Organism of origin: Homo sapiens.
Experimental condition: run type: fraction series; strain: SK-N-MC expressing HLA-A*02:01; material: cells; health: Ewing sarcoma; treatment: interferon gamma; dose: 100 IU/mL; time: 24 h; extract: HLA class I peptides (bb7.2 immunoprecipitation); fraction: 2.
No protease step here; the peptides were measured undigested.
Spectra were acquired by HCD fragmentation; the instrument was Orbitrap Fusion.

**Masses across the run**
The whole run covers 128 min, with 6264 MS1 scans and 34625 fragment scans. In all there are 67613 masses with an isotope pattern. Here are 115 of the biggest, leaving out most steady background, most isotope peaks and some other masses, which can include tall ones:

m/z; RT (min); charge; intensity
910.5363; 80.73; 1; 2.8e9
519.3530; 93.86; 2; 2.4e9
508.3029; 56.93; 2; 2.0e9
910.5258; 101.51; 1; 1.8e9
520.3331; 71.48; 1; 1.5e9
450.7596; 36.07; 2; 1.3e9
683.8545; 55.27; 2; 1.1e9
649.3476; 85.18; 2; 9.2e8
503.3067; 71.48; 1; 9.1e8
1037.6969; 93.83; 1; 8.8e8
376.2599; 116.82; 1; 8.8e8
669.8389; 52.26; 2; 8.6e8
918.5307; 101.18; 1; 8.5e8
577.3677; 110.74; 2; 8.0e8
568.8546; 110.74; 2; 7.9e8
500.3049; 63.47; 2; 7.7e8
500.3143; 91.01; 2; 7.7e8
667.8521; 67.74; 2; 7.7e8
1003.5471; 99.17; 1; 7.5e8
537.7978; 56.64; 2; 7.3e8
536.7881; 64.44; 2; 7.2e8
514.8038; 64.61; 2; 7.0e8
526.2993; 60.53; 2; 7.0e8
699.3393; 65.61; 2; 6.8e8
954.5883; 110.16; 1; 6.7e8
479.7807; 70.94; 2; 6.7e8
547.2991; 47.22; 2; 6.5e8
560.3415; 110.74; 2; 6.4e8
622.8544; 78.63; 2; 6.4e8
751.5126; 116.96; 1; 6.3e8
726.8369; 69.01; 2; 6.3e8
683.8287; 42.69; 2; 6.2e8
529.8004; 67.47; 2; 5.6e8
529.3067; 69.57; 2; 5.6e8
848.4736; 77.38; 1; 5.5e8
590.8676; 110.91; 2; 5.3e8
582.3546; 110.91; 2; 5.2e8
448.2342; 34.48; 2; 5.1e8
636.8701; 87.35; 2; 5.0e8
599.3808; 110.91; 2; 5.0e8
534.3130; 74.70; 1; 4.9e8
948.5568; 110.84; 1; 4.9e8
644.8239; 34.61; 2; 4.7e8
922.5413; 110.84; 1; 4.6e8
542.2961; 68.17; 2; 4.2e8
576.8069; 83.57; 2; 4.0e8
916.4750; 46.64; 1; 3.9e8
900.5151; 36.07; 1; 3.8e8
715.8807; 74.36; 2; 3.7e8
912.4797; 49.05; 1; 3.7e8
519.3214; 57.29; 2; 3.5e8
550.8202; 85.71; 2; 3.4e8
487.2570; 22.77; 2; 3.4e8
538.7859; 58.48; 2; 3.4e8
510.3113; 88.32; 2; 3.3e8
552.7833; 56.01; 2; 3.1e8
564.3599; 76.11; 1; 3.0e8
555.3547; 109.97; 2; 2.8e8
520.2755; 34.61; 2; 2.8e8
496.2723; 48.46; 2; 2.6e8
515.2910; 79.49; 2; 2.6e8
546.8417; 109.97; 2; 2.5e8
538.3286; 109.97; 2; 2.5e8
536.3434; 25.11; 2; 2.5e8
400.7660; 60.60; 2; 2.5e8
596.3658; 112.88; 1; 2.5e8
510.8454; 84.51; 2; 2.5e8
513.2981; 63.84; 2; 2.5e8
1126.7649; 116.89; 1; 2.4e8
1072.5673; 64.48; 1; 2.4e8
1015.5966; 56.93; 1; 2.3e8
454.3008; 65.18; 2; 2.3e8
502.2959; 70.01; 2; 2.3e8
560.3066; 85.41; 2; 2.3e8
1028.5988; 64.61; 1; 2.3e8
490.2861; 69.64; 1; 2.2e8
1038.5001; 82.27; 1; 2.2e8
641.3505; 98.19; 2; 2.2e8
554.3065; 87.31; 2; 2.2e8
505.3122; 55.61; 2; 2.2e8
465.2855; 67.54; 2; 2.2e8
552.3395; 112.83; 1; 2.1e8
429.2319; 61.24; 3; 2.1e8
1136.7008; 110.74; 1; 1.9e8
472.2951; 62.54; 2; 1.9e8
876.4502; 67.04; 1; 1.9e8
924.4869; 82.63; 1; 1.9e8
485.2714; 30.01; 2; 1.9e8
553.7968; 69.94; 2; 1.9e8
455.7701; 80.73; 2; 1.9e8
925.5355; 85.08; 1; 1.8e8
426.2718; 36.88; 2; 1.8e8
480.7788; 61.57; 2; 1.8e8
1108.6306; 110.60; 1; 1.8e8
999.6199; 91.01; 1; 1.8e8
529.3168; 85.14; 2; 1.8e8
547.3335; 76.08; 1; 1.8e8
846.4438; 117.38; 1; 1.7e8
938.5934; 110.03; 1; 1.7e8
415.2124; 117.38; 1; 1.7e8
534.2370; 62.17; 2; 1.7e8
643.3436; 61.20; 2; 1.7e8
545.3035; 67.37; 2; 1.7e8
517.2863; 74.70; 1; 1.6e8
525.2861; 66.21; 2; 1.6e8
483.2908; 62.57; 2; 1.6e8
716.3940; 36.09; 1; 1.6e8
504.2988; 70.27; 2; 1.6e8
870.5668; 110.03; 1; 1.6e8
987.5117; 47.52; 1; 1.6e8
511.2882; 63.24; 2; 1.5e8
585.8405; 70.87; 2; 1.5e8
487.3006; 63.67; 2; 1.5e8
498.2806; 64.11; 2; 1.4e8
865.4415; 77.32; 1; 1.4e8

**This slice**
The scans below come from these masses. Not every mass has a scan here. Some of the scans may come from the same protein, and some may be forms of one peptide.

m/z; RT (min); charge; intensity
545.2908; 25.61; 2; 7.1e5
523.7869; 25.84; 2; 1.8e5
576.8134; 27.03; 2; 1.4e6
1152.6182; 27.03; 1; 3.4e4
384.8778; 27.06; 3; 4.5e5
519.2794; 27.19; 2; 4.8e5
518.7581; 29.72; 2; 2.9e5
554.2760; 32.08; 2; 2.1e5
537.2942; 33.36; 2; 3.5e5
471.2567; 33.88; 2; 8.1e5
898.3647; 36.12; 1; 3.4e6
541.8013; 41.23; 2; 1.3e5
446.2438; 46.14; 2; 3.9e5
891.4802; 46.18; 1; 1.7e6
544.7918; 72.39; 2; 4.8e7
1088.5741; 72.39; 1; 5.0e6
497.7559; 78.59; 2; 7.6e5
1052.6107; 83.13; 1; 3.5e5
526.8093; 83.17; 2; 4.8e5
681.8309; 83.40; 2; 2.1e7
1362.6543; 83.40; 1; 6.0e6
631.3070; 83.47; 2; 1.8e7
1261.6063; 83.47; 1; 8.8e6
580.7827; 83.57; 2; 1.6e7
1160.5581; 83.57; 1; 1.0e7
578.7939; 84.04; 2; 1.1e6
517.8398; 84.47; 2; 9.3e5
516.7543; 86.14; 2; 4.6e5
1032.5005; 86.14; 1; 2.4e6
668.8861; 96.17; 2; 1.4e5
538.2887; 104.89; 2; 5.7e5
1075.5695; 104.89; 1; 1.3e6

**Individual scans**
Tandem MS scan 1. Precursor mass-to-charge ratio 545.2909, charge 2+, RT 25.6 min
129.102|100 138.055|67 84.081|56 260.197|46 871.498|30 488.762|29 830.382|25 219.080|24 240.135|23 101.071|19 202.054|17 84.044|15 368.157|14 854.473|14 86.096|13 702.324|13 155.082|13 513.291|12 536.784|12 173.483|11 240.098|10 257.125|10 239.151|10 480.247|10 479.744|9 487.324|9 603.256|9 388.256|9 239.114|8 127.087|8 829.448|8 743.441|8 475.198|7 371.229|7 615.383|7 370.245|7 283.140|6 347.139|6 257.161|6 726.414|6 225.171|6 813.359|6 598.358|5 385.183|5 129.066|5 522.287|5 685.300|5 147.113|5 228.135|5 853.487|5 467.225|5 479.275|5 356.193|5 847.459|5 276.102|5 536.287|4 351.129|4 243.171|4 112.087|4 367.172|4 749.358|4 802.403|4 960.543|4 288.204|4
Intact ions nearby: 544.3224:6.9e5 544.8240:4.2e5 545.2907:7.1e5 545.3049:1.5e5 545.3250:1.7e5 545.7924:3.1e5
Peptide candidates:
- AM(ox)QQQVQKL (0.99)
Peak annotations: 260.20: y2, 388.26: y3, 487.32: y4, 615.38: y5, 743.44: y6, 871.50: y7, 219.08: b2, 347.14: b3, 475.20: b4, 603.26: b5, 702.32: b6, 830.38: b7, 479.74: b8++, 243.17: y2-NH3, 370.25: y3-H2O, 371.23: y3-NH3, 598.36: y5-NH3, 726.41: y6-NH3, 854.47: y7-NH3, 155.08: b2-CH4SO, 283.14: b3-CH4SO, 685.30: b6-NH3, 813.36: b7-NH3, 513.29: precursor-CH4SO++, 536.29: precursor-H2O++, 356.19: internal QQV, 385.18: internal QQQ, 84.04: imm. Q-NH3, 84.08: imm. K-NH3, 86.10: imm. L/I, 101.07: imm. Q, 480.25: b8++ iso1

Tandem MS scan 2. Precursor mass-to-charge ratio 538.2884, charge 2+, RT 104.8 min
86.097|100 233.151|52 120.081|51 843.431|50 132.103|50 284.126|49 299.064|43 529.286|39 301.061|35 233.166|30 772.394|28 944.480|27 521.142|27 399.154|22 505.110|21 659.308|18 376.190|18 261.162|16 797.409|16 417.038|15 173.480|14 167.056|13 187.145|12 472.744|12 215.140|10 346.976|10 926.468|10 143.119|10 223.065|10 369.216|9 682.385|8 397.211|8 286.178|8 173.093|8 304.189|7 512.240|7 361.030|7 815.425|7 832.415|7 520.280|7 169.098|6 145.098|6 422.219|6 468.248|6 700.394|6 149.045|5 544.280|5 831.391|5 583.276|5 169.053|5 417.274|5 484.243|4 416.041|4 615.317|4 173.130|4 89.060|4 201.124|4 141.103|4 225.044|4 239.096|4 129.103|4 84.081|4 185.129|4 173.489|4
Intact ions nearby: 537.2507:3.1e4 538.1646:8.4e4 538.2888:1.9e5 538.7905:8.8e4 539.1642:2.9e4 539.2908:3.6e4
Peptide candidates:
- FLDPADIATL (0.99)
Peak annotations: 132.10: y1, 233.15: y2, 304.19: y3, 417.27: y4, 700.39: y7, 815.43: y8, 261.16: b2, 376.19: b3, 544.28: b5, 659.31: b6, 772.39: b7, 843.43: b8, 944.48: b9, 215.14: y2-H2O, 286.18: y3-H2O, 682.39: y7-H2O, 797.41: y8-H2O, 926.47: b9-H2O, 233.17: a2, 529.29: precursor-H2O++, 141.10: internal PA-CO, 145.10: internal AT-CO, 169.10: internal PA, 173.09: internal AT, 185.13: internal IA, 284.13: internal DPA, 397.21: internal LDPA, 399.15: internal DPAD, 468.25: internal PADIA, 86.10: imm. L/I, 120.08: imm. F

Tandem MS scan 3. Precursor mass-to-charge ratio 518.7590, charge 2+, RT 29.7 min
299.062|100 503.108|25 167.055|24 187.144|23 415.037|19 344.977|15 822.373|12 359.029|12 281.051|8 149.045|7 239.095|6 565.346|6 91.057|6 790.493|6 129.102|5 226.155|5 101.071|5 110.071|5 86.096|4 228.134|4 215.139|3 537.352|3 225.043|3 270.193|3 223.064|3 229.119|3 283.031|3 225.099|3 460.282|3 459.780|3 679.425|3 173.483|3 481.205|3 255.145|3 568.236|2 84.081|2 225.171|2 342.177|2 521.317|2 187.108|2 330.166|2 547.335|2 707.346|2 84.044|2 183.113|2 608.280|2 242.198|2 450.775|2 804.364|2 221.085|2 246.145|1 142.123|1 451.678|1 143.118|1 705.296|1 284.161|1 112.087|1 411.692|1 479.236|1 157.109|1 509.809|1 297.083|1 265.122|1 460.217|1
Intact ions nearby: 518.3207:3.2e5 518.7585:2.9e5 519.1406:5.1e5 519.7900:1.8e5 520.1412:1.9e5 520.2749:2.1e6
Peptide candidates:
- TIDVEHSHV (0.99)
Peak annotations: 255.15: y2, 342.18: y3, 479.24: y4, 608.28: y5, 707.35: y6, 822.37: y7, 411.69: y7++, 215.14: b2, 330.17: b3, 460.22: b8++, 804.36: y7-H2O, 187.14: a2, 84.04: imm. E-H2O, 86.10: imm. L/I, 110.07: imm. H

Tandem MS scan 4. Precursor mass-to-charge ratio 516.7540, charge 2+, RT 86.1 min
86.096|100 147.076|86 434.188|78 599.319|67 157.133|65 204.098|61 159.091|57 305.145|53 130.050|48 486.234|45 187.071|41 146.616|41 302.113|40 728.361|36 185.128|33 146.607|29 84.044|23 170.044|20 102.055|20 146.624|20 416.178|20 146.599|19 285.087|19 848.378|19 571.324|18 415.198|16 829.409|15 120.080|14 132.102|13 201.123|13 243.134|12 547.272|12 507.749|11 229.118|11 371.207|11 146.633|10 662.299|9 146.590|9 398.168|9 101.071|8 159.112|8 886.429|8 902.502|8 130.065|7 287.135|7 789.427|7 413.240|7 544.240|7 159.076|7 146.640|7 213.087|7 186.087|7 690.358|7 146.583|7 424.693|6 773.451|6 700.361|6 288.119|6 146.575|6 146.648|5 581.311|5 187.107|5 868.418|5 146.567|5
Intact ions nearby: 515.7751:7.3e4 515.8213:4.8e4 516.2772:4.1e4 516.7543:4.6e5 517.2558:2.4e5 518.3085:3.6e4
Peptide candidates:
- ALWDIETGQ (0.99)
Peak annotations: 147.08: y1, 204.10: y2, 305.15: y3, 434.19: y4, 547.27: y5, 662.30: y6, 848.38: y7, 185.13: b2, 371.21: b3, 486.23: b4, 599.32: b5, 728.36: b6, 829.41: b7, 886.43: b8, 130.05: y1-NH3, 186.09: y2-H2O, 187.07: y2-NH3, 287.14: y3-H2O, 288.12: y3-NH3, 416.18: y4-H2O, 581.31: b5-H2O, 868.42: b8-H2O, 157.13: a2, 571.32: a5, 507.75: precursor-H2O++, 159.08: internal TG, 201.12: internal DI-CO, 229.12: internal DI, 243.13: internal IE, 302.11: internal WD, 415.20: internal LWD, 544.24: internal WDIE, 84.04: imm. E-H2O, 86.10: imm. L/I, 101.07: imm. Q, 102.06: imm. E, 159.09: imm. W

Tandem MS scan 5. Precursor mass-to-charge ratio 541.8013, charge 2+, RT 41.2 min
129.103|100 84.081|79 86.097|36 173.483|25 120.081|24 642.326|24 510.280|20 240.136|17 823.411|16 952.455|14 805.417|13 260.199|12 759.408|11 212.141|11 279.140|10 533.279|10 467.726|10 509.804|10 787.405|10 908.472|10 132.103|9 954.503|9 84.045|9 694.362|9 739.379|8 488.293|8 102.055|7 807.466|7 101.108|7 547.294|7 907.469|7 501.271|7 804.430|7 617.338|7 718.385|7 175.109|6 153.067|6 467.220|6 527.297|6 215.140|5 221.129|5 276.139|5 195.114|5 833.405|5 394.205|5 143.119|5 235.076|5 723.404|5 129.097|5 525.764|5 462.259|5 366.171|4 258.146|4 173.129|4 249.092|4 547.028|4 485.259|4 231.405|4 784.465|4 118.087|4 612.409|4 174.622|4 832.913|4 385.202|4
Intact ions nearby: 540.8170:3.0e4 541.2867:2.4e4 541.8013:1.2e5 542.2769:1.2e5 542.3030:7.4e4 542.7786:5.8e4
Peptide candidates:
- KM(ox)TAVFEKL (0.95)
Peak annotations: 132.10: y1, 260.20: y2, 807.47: y7, 954.50: y8, 276.14: b2, 547.29: b5, 694.36: b6, 823.41: b7, 212.14: b2-CH4SO, 759.41: b7-CH4SO, 101.11: a1, 509.80: precursor-CH4SO++, 84.05: imm. E-H2O, 84.08: imm. K-NH3, 86.10: imm. L/I, 102.06: imm. E, 120.08: imm. F

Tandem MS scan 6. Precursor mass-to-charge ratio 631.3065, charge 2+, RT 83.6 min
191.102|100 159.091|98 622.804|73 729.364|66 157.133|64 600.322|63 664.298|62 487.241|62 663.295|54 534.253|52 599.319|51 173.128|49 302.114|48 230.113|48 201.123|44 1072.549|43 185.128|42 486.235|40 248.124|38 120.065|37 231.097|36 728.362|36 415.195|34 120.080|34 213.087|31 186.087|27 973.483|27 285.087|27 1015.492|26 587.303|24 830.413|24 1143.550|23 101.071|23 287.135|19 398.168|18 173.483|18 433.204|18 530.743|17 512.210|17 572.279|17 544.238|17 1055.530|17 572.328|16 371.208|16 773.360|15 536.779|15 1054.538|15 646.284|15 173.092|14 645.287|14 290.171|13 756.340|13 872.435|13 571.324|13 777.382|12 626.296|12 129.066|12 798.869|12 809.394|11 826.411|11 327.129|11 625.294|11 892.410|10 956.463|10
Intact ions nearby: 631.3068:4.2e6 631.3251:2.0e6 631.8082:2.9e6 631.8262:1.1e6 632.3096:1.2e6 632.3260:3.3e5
Compared with scan 4, the neutral mass is about 229.11 Da heavier. Shared peaks include scan 4's b2, b3, b4, b5 and b6. Moved by the same mass: scan 4's y2 to 433.20 (y4 here), y3 to 534.25 (y5 here), y4 to 663.30 (y6 here).
Peptide candidates:
- ALWDIETGQQT (0.99)
Peak annotations: 120.07: y1, 248.12: y2, 433.20: y4, 534.25: y5, 663.30: y6, 185.13: b2, 371.21: b3, 486.24: b4, 599.32: b5, 728.36: b6, 230.11: y2-H2O, 231.10: y2-NH3, 415.20: y4-H2O, 645.29: y6-H2O, 157.13: a2, 571.32: a5, 287.14: internal TGQ, 544.24: internal WDIE, 101.07: imm. Q, 159.09: imm. W

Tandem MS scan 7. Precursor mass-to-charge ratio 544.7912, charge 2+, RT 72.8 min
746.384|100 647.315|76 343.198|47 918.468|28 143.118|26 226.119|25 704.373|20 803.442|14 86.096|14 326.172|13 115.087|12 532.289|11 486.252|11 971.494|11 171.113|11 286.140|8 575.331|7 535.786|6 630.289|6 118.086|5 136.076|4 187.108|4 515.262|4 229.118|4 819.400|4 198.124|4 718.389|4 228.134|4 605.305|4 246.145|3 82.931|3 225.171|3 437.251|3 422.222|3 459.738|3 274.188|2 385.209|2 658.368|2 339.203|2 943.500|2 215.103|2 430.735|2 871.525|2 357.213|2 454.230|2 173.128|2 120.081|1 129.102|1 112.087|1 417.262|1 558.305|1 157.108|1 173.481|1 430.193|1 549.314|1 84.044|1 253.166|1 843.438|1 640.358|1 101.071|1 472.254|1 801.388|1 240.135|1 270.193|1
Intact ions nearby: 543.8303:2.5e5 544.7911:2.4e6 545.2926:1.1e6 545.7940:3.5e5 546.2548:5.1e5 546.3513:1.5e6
Peptide candidates:
- RLFDDVPQV (0.99)
Peak annotations: 118.09: y1, 246.15: y2, 343.20: y3, 270.19: b2, 417.26: b3, 532.29: b4, 647.32: b5, 746.38: b6, 843.44: b7, 422.22: b7++, 971.49: b8, 486.25: b8++, 228.13: y2-H2O, 229.12: y2-NH3, 326.17: y3-NH3, 253.17: b2-NH3, 515.26: b4-NH3, 630.29: b5-NH3, 718.39: a6, 943.50: a8, 535.79: precursor-H2O++, 187.11: internal DV-CO, 198.12: internal PQ-CO, 215.10: internal DV, 226.12: internal PQ, 84.04: imm. Q-NH3, 86.10: imm. L/I, 101.07: imm. Q, 112.09: imm. R-NH3, 120.08: imm. F

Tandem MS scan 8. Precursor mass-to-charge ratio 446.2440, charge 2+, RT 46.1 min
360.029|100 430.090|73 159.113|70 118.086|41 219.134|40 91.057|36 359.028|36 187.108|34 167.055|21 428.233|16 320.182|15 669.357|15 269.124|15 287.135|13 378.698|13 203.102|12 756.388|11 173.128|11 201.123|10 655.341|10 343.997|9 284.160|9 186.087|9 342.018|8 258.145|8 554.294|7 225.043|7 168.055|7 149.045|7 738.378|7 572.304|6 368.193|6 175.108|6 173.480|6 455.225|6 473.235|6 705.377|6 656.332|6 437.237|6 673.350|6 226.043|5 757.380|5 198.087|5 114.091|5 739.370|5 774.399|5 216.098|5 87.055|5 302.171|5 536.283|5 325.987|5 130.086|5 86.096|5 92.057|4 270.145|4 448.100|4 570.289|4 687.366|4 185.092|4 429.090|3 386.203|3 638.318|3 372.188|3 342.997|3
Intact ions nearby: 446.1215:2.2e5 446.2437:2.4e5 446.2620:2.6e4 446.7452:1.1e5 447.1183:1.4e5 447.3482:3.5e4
Peptide candidates:
- SVANTVTTV (0.99)
Peak annotations: 118.09: y1, 219.13: y2, 320.18: y3, 705.38: y7, 187.11: b2, 258.15: b3, 372.19: b4, 473.24: b5, 572.30: b6, 673.35: b7, 774.40: b8, 201.12: y2-H2O, 302.17: y3-H2O, 687.37: y7-H2O, 455.23: b5-H2O, 554.29: b6-H2O, 655.34: b7-H2O, 756.39: b8-H2O, 159.11: a2, 437.24: precursor-H2O++, 269.12: internal ANT-H2O, 287.14: internal ANT, 386.20: internal VANT, 87.06: imm. N

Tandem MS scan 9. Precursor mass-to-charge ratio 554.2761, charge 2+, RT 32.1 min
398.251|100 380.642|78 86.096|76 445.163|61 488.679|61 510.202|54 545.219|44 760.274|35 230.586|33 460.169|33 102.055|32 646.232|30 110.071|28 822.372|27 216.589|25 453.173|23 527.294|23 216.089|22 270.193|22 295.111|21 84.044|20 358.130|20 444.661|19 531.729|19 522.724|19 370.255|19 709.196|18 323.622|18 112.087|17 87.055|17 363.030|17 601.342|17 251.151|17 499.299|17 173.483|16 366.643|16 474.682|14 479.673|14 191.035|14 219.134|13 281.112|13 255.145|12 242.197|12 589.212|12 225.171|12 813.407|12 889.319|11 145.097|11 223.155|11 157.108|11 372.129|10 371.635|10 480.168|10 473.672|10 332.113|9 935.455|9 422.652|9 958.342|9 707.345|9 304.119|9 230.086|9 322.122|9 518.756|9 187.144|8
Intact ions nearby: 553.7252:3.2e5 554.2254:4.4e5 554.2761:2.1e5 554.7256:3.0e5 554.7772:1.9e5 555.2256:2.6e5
Compared with scan 3, this peptide measures about 71.03 Da heavier. The peaks in common include that scan's y2, y6 and y7.
Peptide candidates:
- ATIDVEHSHV (0.90)
Peak annotations: 255.15: y2, 707.35: y6, 822.37: y7, 935.46: y8, 518.76: y9++, 145.10: a2, 84.04: imm. E-H2O, 86.10: imm. L/I, 102.06: imm. E, 110.07: imm. H

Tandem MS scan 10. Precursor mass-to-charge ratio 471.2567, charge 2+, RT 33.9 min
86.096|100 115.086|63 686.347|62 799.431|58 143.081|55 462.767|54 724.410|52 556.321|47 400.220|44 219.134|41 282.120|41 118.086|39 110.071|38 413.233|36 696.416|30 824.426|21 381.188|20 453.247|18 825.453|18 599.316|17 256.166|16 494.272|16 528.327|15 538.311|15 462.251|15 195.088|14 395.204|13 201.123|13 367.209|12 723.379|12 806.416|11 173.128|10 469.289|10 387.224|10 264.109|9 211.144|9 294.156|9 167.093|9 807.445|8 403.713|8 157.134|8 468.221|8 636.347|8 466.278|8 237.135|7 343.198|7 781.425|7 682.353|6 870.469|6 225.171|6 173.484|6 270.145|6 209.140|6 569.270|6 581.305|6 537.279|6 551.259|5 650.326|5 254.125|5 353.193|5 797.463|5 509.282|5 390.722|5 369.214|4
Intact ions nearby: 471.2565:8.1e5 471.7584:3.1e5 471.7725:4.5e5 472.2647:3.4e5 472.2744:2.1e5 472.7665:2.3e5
Peptide candidates:
- AALSGHVSTV (0.99)
Peak annotations: 118.09: y1, 219.13: y2, 599.32: y6, 686.35: y7, 799.43: y8, 870.47: y9, 143.08: b2, 256.17: b3, 343.20: b4, 400.22: b5, 537.28: b6, 636.35: b7, 723.38: b8, 824.43: b9, 201.12: y2-H2O, 387.22: y4-H2O, 581.31: y6-H2O, 781.43: y8-H2O, 806.42: b9-H2O, 403.71: b9-H2O++, 115.09: a2, 509.28: a6, 462.25: precursor-H2O++, 167.09: internal GH-CO, 195.09: internal GH, 209.14: internal HV-CO, 237.14: internal HV, 264.11: internal SGH-H2O, 282.12: internal SGH, 294.16: internal GHV, 381.19: internal SGHV, 395.20: internal LSGH, 86.10: imm. L/I, 110.07: imm. H

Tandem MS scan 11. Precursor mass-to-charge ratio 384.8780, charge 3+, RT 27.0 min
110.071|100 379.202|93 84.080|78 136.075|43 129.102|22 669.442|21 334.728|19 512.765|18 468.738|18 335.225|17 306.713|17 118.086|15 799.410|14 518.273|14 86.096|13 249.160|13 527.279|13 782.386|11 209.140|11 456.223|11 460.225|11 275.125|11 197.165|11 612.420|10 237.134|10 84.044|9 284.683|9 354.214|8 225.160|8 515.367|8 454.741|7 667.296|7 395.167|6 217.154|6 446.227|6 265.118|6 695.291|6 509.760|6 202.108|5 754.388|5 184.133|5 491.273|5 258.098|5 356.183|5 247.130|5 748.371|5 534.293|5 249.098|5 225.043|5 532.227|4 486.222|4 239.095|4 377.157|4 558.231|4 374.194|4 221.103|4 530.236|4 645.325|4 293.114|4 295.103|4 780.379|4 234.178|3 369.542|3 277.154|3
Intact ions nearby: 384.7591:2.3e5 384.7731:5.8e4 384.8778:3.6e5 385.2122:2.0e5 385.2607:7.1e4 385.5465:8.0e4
Peptide candidates:
- KLYEQHHVV (0.99)
Peak annotations: 118.09: y1, 217.15: y2, 354.21: y3, 491.27: y4, 748.37: y6, 456.22: y7++, 512.77: y8++, 534.29: b4, 799.41: b6, 468.74: b7++, 518.27: b8++, 225.16: b2-NH3, 645.33: b5-NH3, 782.39: b6-NH3, 460.23: b7-NH3++, 509.76: b8-NH3++, 379.20: precursor-NH3+++, 209.14: internal HV-CO, 237.13: internal HV, 247.13: internal HH-CO, 249.16: internal LY-CO, 265.12: internal YE-CO, 275.13: internal HH, 277.15: internal LY, 293.11: internal YE, 374.19: internal HHV, 377.16: internal EQH-H2O, 395.17: internal EQH, 532.23: internal EQHH, 558.23: internal YEQH, 84.04: imm. E-H2O, 84.08: imm. K-NH3, 86.10: imm. L/I, 110.07: imm. H, 136.08: imm. Y

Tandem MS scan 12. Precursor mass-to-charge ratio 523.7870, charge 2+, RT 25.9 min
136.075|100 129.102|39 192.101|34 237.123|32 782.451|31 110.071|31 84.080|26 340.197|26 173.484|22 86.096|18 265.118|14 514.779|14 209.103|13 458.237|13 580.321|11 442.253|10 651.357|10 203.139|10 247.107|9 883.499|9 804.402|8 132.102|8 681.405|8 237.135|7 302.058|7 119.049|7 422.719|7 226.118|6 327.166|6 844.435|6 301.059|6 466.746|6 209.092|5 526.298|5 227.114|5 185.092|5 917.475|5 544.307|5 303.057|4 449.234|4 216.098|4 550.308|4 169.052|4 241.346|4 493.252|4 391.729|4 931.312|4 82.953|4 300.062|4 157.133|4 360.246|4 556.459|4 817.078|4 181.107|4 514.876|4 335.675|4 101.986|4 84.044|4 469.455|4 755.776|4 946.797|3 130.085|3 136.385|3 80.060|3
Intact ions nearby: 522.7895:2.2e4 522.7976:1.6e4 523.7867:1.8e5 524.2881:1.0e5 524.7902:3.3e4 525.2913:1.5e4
Peptide candidates:
- YTTNKVHAI (0.99)
Peak annotations: 132.10: y1, 203.14: y2, 340.20: y3, 681.41: y6, 782.45: y7, 391.73: y7++, 883.50: y8, 442.25: y8++, 265.12: b2, 844.44: b7, 422.72: b7++, 458.24: b8++, 247.11: b2-H2O, 449.23: b8-H2O++, 237.12: a2, 514.78: precursor-H2O++, 181.11: internal HA-CO, 209.10: internal HA, 216.10: internal TN, 237.14: internal VH, 84.08: imm. K-NH3, 86.10: imm. L/I, 110.07: imm. H, 136.08: imm. Y

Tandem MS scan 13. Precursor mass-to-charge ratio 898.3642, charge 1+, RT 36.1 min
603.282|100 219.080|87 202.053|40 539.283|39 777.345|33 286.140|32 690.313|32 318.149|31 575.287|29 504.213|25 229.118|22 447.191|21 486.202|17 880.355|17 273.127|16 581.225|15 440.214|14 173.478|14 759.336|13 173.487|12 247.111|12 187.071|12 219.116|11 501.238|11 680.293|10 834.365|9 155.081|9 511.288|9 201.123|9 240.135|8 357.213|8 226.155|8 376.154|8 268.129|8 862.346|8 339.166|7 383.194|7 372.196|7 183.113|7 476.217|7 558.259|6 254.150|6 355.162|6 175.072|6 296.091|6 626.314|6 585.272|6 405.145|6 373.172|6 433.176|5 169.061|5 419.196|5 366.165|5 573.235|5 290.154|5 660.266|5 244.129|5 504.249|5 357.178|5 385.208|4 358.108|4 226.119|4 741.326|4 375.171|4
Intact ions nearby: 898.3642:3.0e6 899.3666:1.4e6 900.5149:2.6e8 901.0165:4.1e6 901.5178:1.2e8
Peptide candidates:
- AM(ox)VEGVSSC (0.99)
Peak annotations: 296.09: y3, 581.23: y6, 680.29: y7, 219.08: b2, 318.15: b3, 447.19: b4, 504.21: b5, 603.28: b6, 690.31: b7, 777.35: b8, 155.08: b2-CH4SO, 254.15: b3-CH4SO, 383.19: b4-CH4SO, 440.21: b5-CH4SO, 486.20: b5-H2O, 539.28: b6-CH4SO, 585.27: b6-H2O, 626.31: b7-CH4SO, 759.34: b8-H2O, 290.15: a3, 419.20: a4, 476.22: a5, 575.29: a6, 834.37: precursor-CH4SO, 880.36: precursor-H2O, 169.06: internal EG-H2O, 175.07: internal SS, 187.07: internal EG, 201.12: internal VE-CO, 219.12: internal M(ox)V-CO, 226.12: internal GVS-H2O, 229.12: internal VE, 244.13: internal GVS, 247.11: internal M(ox)V, 268.13: internal VEG-H2O, 286.14: internal VEG, 373.17: internal EGVS, 376.15: internal M(ox)VE, 385.21: internal VEGV, 433.18: internal M(ox)VEG

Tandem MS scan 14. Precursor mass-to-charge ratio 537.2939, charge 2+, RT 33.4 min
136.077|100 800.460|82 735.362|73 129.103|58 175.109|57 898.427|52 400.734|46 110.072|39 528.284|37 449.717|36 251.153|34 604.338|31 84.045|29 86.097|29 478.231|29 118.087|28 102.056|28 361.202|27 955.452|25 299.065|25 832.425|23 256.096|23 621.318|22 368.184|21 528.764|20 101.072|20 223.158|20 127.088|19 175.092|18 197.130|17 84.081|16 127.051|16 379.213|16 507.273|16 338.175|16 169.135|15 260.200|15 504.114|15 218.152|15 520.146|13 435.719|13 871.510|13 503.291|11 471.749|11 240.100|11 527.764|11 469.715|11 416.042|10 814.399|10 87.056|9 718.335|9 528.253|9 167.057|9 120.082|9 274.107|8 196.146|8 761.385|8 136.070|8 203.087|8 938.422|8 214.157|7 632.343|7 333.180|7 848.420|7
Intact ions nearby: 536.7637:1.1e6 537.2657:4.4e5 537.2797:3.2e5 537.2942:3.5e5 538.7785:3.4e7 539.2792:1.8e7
Against scan 1, the neutral mass is about 15.99 Da lighter. The peaks in common include scan 1's y2 and y7. Shifted by that mass, divided by the ion's charge: scan 1's b2 to 203.09, b7 to 814.40, b8++ to 471.75.
Peptide candidates:
- AMQQQVQKL (0.80)
- something else (0.20)
Peak annotations: 260.20: y2, 871.51: y7, 203.09: b2, 814.40: b7, 471.75: b8++, 175.09: a2, 84.05: imm. Q-NH3, 84.08: imm. K-NH3, 86.10: imm. L/I, 101.07: imm. Q
Probable co-eluting peptide: HLQQNNYGV [z=2] - 118.09: y1, 175.11: y2, 251.15: b2, 338.18: y3, 379.21: b3, 507.27: b4, 621.32: b5, 735.36: b6, 898.43: b7, 955.45: b8

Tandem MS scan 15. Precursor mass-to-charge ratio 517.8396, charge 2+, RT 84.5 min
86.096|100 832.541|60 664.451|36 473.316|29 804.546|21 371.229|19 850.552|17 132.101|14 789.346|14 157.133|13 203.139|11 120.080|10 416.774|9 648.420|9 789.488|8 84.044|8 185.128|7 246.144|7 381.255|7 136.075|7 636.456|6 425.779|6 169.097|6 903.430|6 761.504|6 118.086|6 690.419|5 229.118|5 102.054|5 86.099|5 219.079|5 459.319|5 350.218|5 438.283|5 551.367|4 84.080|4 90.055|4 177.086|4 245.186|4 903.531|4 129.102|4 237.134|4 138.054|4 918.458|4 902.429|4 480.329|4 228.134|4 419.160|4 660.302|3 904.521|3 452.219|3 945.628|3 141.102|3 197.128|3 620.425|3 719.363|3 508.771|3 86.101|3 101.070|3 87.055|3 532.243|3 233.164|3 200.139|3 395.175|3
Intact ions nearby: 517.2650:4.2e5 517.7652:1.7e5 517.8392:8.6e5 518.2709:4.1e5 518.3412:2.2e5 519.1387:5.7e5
Peptide candidates:
- ALPRLLPALA (0.99)
Peak annotations: 90.06: y1, 203.14: y2, 371.23: y4, 850.55: y8, 425.78: y8++, 185.13: b2, 438.28: b4, 551.37: b5, 664.45: b6, 761.50: b7, 381.26: b7++, 832.54: b8, 416.77: b8++, 945.63: b9, 473.32: b9++, 157.13: a2, 636.46: a6, 804.55: a8, 141.10: internal PA-CO, 169.10: internal PA, 480.33: internal LPRL, 648.42: internal PRLLPA, 86.10: imm. L/I

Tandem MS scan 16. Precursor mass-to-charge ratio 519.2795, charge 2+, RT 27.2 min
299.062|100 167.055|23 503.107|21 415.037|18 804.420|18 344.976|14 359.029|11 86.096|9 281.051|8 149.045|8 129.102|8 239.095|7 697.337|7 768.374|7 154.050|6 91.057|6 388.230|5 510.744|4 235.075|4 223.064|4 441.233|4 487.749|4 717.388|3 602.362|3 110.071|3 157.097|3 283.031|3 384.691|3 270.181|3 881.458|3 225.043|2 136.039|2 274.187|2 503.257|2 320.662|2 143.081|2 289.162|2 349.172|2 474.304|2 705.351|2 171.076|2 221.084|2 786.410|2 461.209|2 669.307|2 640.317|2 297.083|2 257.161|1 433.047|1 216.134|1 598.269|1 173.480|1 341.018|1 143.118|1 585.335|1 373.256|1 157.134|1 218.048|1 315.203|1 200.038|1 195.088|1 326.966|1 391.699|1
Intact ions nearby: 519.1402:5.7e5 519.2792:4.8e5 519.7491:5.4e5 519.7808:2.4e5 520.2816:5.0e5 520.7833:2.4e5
Peptide candidates:
- GVLAGHDNRV (0.99)
Peak annotations: 274.19: y2, 388.23: y3, 503.26: y4, 640.32: y5, 320.66: y5++, 697.34: y6, 349.17: y6++, 768.37: y7, 384.69: y7++, 881.46: y8, 441.23: y8++, 157.10: b2, 270.18: b3, 257.16: y2-NH3, 129.10: a2, 86.10: imm. L/I, 110.07: imm. H
Probable co-eluting peptide: SM(ox)SDQTVRV [z=2] - 235.08: b2, 373.26: y3, 474.30: y4, 602.36: y5, 717.39: y6, 804.42: y7

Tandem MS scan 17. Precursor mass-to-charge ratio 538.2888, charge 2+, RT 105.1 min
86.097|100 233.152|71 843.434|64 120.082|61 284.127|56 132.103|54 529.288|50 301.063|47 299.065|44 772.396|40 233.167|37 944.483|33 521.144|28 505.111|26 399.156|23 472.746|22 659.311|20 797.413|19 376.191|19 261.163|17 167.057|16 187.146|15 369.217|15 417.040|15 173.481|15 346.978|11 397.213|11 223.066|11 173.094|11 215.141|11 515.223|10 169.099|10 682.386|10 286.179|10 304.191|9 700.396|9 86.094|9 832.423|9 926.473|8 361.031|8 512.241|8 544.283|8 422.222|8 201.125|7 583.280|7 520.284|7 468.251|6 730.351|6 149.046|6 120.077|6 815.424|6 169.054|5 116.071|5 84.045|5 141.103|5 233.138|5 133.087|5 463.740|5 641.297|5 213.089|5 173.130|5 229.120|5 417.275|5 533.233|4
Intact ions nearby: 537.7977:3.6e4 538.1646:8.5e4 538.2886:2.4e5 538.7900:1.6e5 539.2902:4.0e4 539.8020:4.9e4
The same precursor as scan 2 and at about the same time. Shared peaks include scan 2's b8, b9, y1, y2, y3, y4, y7 and y8.
Peptide candidates:
- FLDPADIATL (0.99)
Peak annotations: 132.10: y1, 233.15: y2, 304.19: y3, 417.28: y4, 700.40: y7, 815.42: y8, 261.16: b2, 376.19: b3, 544.28: b5, 659.31: b6, 772.40: b7, 843.43: b8, 944.48: b9, 215.14: y2-H2O, 286.18: y3-H2O, 682.39: y7-H2O, 797.41: y8-H2O, 641.30: b6-H2O, 926.47: b9-H2O, 233.17: a2, 529.29: precursor-H2O++, 141.10: internal PA-CO, 169.10: internal PA, 173.09: internal AT, 201.13: internal LD-CO, 213.09: internal DP, 229.12: internal LD, 284.13: internal DPA, 397.21: internal LDPA, 399.16: internal DPAD, 468.25: internal PADIA, 86.10: imm. L/I, 120.08: imm. F

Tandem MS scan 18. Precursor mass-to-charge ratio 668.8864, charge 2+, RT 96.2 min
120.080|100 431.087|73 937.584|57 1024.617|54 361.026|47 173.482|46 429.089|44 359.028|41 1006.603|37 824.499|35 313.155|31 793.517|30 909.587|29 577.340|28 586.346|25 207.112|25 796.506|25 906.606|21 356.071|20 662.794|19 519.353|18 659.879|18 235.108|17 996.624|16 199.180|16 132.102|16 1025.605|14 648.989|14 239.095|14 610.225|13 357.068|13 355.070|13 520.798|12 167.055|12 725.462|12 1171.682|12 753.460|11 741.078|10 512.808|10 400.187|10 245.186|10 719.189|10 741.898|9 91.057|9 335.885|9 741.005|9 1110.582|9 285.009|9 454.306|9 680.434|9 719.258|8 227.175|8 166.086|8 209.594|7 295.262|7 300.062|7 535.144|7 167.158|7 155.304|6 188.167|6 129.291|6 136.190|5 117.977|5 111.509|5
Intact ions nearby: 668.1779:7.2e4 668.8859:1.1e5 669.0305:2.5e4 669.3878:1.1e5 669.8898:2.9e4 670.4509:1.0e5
Peptide candidates:
- LLLREQALSFF (0.99)
Peak annotations: 166.09: y1, 313.16: y2, 400.19: y3, 227.18: b2, 753.46: b6, 824.50: b7, 937.58: b8, 1024.62: b9, 512.81: b9++, 1171.68: b10, 586.35: b10++, 1006.60: b9-H2O, 577.34: b10-H2O++, 199.18: a2, 725.46: a6, 796.51: a7, 909.59: a8, 996.62: a9, 659.88: precursor-H2O++, 120.08: imm. F

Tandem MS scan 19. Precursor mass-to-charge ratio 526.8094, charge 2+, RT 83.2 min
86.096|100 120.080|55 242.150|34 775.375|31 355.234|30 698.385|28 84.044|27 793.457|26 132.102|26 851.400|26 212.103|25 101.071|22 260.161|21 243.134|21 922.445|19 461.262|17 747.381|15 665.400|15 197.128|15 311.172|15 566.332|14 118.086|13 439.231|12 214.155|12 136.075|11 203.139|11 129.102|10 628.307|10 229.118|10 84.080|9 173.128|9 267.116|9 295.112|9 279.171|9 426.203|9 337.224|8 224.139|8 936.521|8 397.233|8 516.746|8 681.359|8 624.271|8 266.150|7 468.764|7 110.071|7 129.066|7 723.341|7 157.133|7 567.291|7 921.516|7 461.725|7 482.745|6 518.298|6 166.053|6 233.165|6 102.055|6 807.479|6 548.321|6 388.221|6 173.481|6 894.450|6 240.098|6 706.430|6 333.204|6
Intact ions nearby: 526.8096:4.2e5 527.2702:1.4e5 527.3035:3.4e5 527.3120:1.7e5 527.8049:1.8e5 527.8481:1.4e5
Peptide candidates:
- QLIPNVQQL (0.99)
Peak annotations: 132.10: y1, 260.16: y2, 388.22: y3, 698.39: y6, 242.15: b2, 355.23: b3, 566.33: b5, 665.40: b6, 793.46: b7, 921.52: b8, 243.13: y2-NH3, 681.36: y6-NH3, 224.14: b2-H2O, 337.22: b3-H2O, 548.32: b5-H2O, 101.07: a1, 214.16: a2, 518.30: precursor-NH3++, 212.10: internal PN, 311.17: internal PNV, 439.23: internal PNVQ, 567.29: internal PNVQQ, 84.04: imm. Q-NH3, 86.10: imm. L/I
Probable co-eluting peptide: FLKGFLTEV [z=2] - 118.09: y1, 461.26: y4, 706.43: b6, 807.48: b7, 936.52: b8

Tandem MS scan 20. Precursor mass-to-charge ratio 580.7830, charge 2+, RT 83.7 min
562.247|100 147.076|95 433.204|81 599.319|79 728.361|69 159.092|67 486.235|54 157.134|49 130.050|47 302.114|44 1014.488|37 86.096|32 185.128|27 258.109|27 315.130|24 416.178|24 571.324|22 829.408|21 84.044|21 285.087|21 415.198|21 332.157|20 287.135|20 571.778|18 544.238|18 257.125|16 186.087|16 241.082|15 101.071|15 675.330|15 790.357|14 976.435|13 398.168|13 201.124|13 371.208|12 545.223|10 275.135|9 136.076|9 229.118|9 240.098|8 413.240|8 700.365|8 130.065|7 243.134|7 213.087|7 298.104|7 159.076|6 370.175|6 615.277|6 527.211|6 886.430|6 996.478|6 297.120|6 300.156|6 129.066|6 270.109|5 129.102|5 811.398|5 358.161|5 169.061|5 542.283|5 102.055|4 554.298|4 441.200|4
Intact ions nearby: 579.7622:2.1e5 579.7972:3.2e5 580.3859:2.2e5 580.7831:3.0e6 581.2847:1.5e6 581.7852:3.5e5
Against scan 6, the neutral mass is about 101.05 Da lighter. The peaks in common include scan 6's b2, b3, b4, b5 and b6. Shifted by that mass: that scan's y2 to 147.08 (y1 here), y4 to 332.16 (y3 here), y5 to 433.20 (y4 here), y6 to 562.25 (y5 here).
Peptide candidates:
- ALWDIETGQQ (0.99)
Peak annotations: 147.08: y1, 275.14: y2, 332.16: y3, 433.20: y4, 562.25: y5, 675.33: y6, 790.36: y7, 976.44: y8, 185.13: b2, 371.21: b3, 486.24: b4, 599.32: b5, 728.36: b6, 829.41: b7, 886.43: b8, 1014.49: b9, 129.07: y1-H2O, 130.05: y1-NH3, 257.13: y2-H2O, 258.11: y2-NH3, 315.13: y3-NH3, 415.20: y4-H2O, 416.18: y4-NH3, 544.24: y5-H2O, 545.22: y5-NH3, 811.40: b7-H2O, 996.48: b9-H2O, 157.13: a2, 571.32: a5, 700.37: a6, 571.78: precursor-H2O++, 159.08: internal TG, 186.09: internal GQ, 201.12: internal DI-CO, 229.12: internal DI, 243.13: internal IE, 287.14: internal TGQ, 302.11: internal WD, 358.16: internal DIE, 84.04: imm. E-H2O, 86.10: imm. L/I, 101.07: imm. Q, 102.06: imm. E, 159.09: imm. W

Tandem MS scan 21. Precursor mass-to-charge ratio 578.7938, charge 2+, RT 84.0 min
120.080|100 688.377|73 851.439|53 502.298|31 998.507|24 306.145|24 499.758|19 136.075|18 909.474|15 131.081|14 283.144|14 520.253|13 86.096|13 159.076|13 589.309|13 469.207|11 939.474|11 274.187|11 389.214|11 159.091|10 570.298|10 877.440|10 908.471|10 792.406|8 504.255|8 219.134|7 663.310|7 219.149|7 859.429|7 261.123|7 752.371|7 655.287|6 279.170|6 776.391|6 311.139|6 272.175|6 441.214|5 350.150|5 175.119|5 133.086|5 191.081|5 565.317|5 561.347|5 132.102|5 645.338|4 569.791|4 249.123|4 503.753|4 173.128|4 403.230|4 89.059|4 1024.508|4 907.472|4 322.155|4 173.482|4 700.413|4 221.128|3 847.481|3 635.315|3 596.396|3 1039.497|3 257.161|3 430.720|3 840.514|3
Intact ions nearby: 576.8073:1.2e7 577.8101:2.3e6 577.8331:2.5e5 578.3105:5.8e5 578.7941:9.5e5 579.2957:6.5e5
Peptide candidates:
- SAFYWIDRV (0.99)
Peak annotations: 274.19: y2, 389.21: y3, 502.30: y4, 688.38: y5, 851.44: y6, 998.51: y7, 499.76: y7++, 159.08: b2, 306.15: b3, 469.21: b4, 655.29: b5, 1039.50: b8, 520.25: b8++, 257.16: y2-NH3, 131.08: a2, 441.21: a4, 569.79: precursor-H2O++, 283.14: internal FY-CO, 311.14: internal FY, 322.16: internal YW-CO, 350.15: internal YW, 86.10: imm. L/I, 120.08: imm. F, 136.08: imm. Y, 159.09: imm. W
Probable co-eluting peptide: RTFEEITFL [z=2] - 132.10: y1, 279.17: y2, 663.31: b5, 776.39: b6, 877.44: b7, 1024.51: b8

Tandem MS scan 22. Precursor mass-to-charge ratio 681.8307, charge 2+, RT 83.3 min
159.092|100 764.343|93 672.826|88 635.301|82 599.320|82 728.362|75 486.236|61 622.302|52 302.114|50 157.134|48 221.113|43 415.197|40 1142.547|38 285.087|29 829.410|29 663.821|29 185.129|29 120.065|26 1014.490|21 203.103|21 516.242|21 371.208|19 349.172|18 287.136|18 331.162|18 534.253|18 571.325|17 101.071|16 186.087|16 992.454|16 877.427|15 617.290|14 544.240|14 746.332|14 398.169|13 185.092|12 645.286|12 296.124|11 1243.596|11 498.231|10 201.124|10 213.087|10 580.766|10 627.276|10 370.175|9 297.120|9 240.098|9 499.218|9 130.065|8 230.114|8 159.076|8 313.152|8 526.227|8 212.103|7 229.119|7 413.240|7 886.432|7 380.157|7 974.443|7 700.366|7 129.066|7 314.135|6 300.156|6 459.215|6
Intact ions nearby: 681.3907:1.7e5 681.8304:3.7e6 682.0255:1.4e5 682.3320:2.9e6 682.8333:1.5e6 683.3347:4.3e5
Relative to scan 6, the neutral mass is about 101.05 Da heavier. The peaks in common include that scan's b2, b3, b4, b5, b6 and y1. Moved by the same mass: scan 6's y2 to 349.17 (y3 here), y4 to 534.25 (y5 here), y5 to 635.30 (y6 here), y6 to 764.34 (y7 here).
Peptide candidates:
- ALWDIETGQQTT (0.99)
Peak annotations: 120.07: y1, 221.11: y2, 349.17: y3, 534.25: y5, 635.30: y6, 764.34: y7, 877.43: y8, 992.45: y9, 185.13: b2, 371.21: b3, 486.24: b4, 599.32: b5, 728.36: b6, 829.41: b7, 886.43: b8, 1014.49: b9, 1142.55: b10, 1243.60: b11, 203.10: y2-H2O, 331.16: y3-H2O, 459.22: y4-H2O, 516.24: y5-H2O, 617.29: y6-H2O, 746.33: y7-H2O, 974.44: y9-H2O, 157.13: a2, 571.33: a5, 700.37: a6, 672.83: precursor-H2O++, 159.08: internal TG, 186.09: internal GQ, 201.12: internal DI-CO, 212.10: internal QT-H2O, 229.12: internal DI, 230.11: internal QT, 287.14: internal TGQ, 302.11: internal WD, 415.20: internal LWD, 544.24: internal WDIE, 101.07: imm. Q, 159.09: imm. W

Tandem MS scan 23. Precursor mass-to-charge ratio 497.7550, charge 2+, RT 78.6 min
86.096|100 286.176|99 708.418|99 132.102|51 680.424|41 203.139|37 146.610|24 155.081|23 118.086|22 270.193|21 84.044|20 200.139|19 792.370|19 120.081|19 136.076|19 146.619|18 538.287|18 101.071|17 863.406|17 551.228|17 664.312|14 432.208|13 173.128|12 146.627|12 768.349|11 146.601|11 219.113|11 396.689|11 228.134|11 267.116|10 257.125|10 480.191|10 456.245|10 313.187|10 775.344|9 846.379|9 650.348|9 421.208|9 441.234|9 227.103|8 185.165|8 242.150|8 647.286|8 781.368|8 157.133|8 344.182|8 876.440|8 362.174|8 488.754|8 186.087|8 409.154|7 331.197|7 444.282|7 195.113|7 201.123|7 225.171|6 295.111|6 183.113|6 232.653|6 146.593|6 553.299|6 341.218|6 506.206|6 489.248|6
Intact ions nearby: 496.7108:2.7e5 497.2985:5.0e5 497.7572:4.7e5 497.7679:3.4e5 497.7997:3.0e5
Peptide candidates:
- YMNAALQAL (0.99)
Peak annotations: 132.10: y1, 203.14: y2, 331.20: y3, 444.28: y4, 295.11: b2, 409.15: b3, 480.19: b4, 551.23: b5, 664.31: b6, 792.37: b7, 863.41: b8, 313.19: y3-H2O, 647.29: b6-NH3, 775.34: b7-NH3, 846.38: b8-NH3, 267.12: a2, 488.75: precursor-H2O++, 257.13: internal NAA, 84.04: imm. Q-NH3, 86.10: imm. L/I, 101.07: imm. Q, 136.08: imm. Y
Probable co-eluting peptide: NLLDPPPEV [z=2] - 118.09: y1, 228.13: b2, 341.22: b3, 344.18: y3, 441.23: y4, 456.25: b4, 538.29: y5, 553.30: b5, 650.35: b6, 876.44: b8

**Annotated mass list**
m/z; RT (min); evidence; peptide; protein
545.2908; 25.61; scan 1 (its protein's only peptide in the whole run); AM(ox)QQQVQKL; HSPBP1 (rests on one peptide)
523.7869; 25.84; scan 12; YTTNKVHAI; GNB1 (or a close relative)
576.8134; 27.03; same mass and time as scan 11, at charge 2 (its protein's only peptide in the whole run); KLYEQHHVV; DHCR24 (rests on one peptide)
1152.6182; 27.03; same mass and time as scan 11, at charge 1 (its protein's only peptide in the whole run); KLYEQHHVV; DHCR24 (rests on one peptide)
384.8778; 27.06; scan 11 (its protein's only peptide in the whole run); KLYEQHHVV; DHCR24 (rests on one peptide)
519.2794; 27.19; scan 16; GVLAGHDNRV; GNB1 (or a close relative)
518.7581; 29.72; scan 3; TIDVEHSHV; RRAGA
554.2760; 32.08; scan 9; ATIDVEHSHV; RRAGA
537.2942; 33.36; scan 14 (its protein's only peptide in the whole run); AMQQQVQKL (uncertain); HSPBP1, if the peptide is right (rests on one peptide)
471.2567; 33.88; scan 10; AALSGHVSTV; INVS
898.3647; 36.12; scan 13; AM(ox)VEGVSSC; DNAAF5
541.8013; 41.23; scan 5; KM(ox)TAVFEKL; PPP1R21
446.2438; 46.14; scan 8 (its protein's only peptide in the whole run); SVANTVTTV; TAF4B (rests on one peptide)
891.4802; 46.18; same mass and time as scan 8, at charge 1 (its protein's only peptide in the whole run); SVANTVTTV; TAF4B (rests on one peptide)
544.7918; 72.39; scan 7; RLFDDVPQV; DNAAF5
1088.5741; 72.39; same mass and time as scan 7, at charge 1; RLFDDVPQV; DNAAF5
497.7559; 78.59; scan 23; YMNAALQAL; USP33 (or a close relative)
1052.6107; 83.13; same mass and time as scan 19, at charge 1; QLIPNVQQL; RRAGA (or a close relative)
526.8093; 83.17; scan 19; QLIPNVQQL; RRAGA (or a close relative)
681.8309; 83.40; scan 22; ALWDIETGQQTT; GNB1
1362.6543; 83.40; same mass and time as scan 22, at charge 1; ALWDIETGQQTT; GNB1
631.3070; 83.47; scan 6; ALWDIETGQQT; GNB1 (or a close relative)
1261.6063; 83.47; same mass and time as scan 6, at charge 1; ALWDIETGQQT; GNB1 (or a close relative)
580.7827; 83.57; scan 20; ALWDIETGQQ; GNB1 (or a close relative)
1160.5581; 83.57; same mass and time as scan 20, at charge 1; ALWDIETGQQ; GNB1 (or a close relative)
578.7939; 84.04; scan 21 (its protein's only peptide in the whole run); SAFYWIDRV; XRCC2 (rests on one peptide)
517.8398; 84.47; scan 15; ALPRLLPALA; DNAAF5
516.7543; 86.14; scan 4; ALWDIETGQ; GNB1 (or a close relative)
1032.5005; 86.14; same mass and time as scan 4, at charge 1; ALWDIETGQ; GNB1 (or a close relative)
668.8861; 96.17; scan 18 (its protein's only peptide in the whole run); LLLREQALSFF; HOXC12 (rests on one peptide)
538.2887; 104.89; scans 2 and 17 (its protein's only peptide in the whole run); FLDPADIATL; FHIP2B (rests on one peptide)
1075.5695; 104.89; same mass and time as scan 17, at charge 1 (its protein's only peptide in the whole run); FLDPADIATL; FHIP2B (rests on one peptide)

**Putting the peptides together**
- Scans 3, 9 and 19: 3 peptides of Ras-related GTP-binding protein A (RRAGA, Q7L523). These scans cover residues 41-50 and 179-187 of its 313 residues. 1 of the peptides could also come from a close relative.
- Scans 4, 6, 12, 16, 20 and 22: 6 peptides of Guanine nucleotide-binding protein G(I)/G(S)/G(T) subunit beta-1 (GNB1, P62873). These scans cover residues 85-93, 167-178 and 306-315 of its 340 residues. 5 of the peptides could also come from a close relative.
- Scans 7, 13 and 15: 3 peptides of Dynein axonemal assembly factor 5 (DNAAF5, Q86Y56). These scans cover residues 113-122, 253-261 and 547-555 of its 855 residues.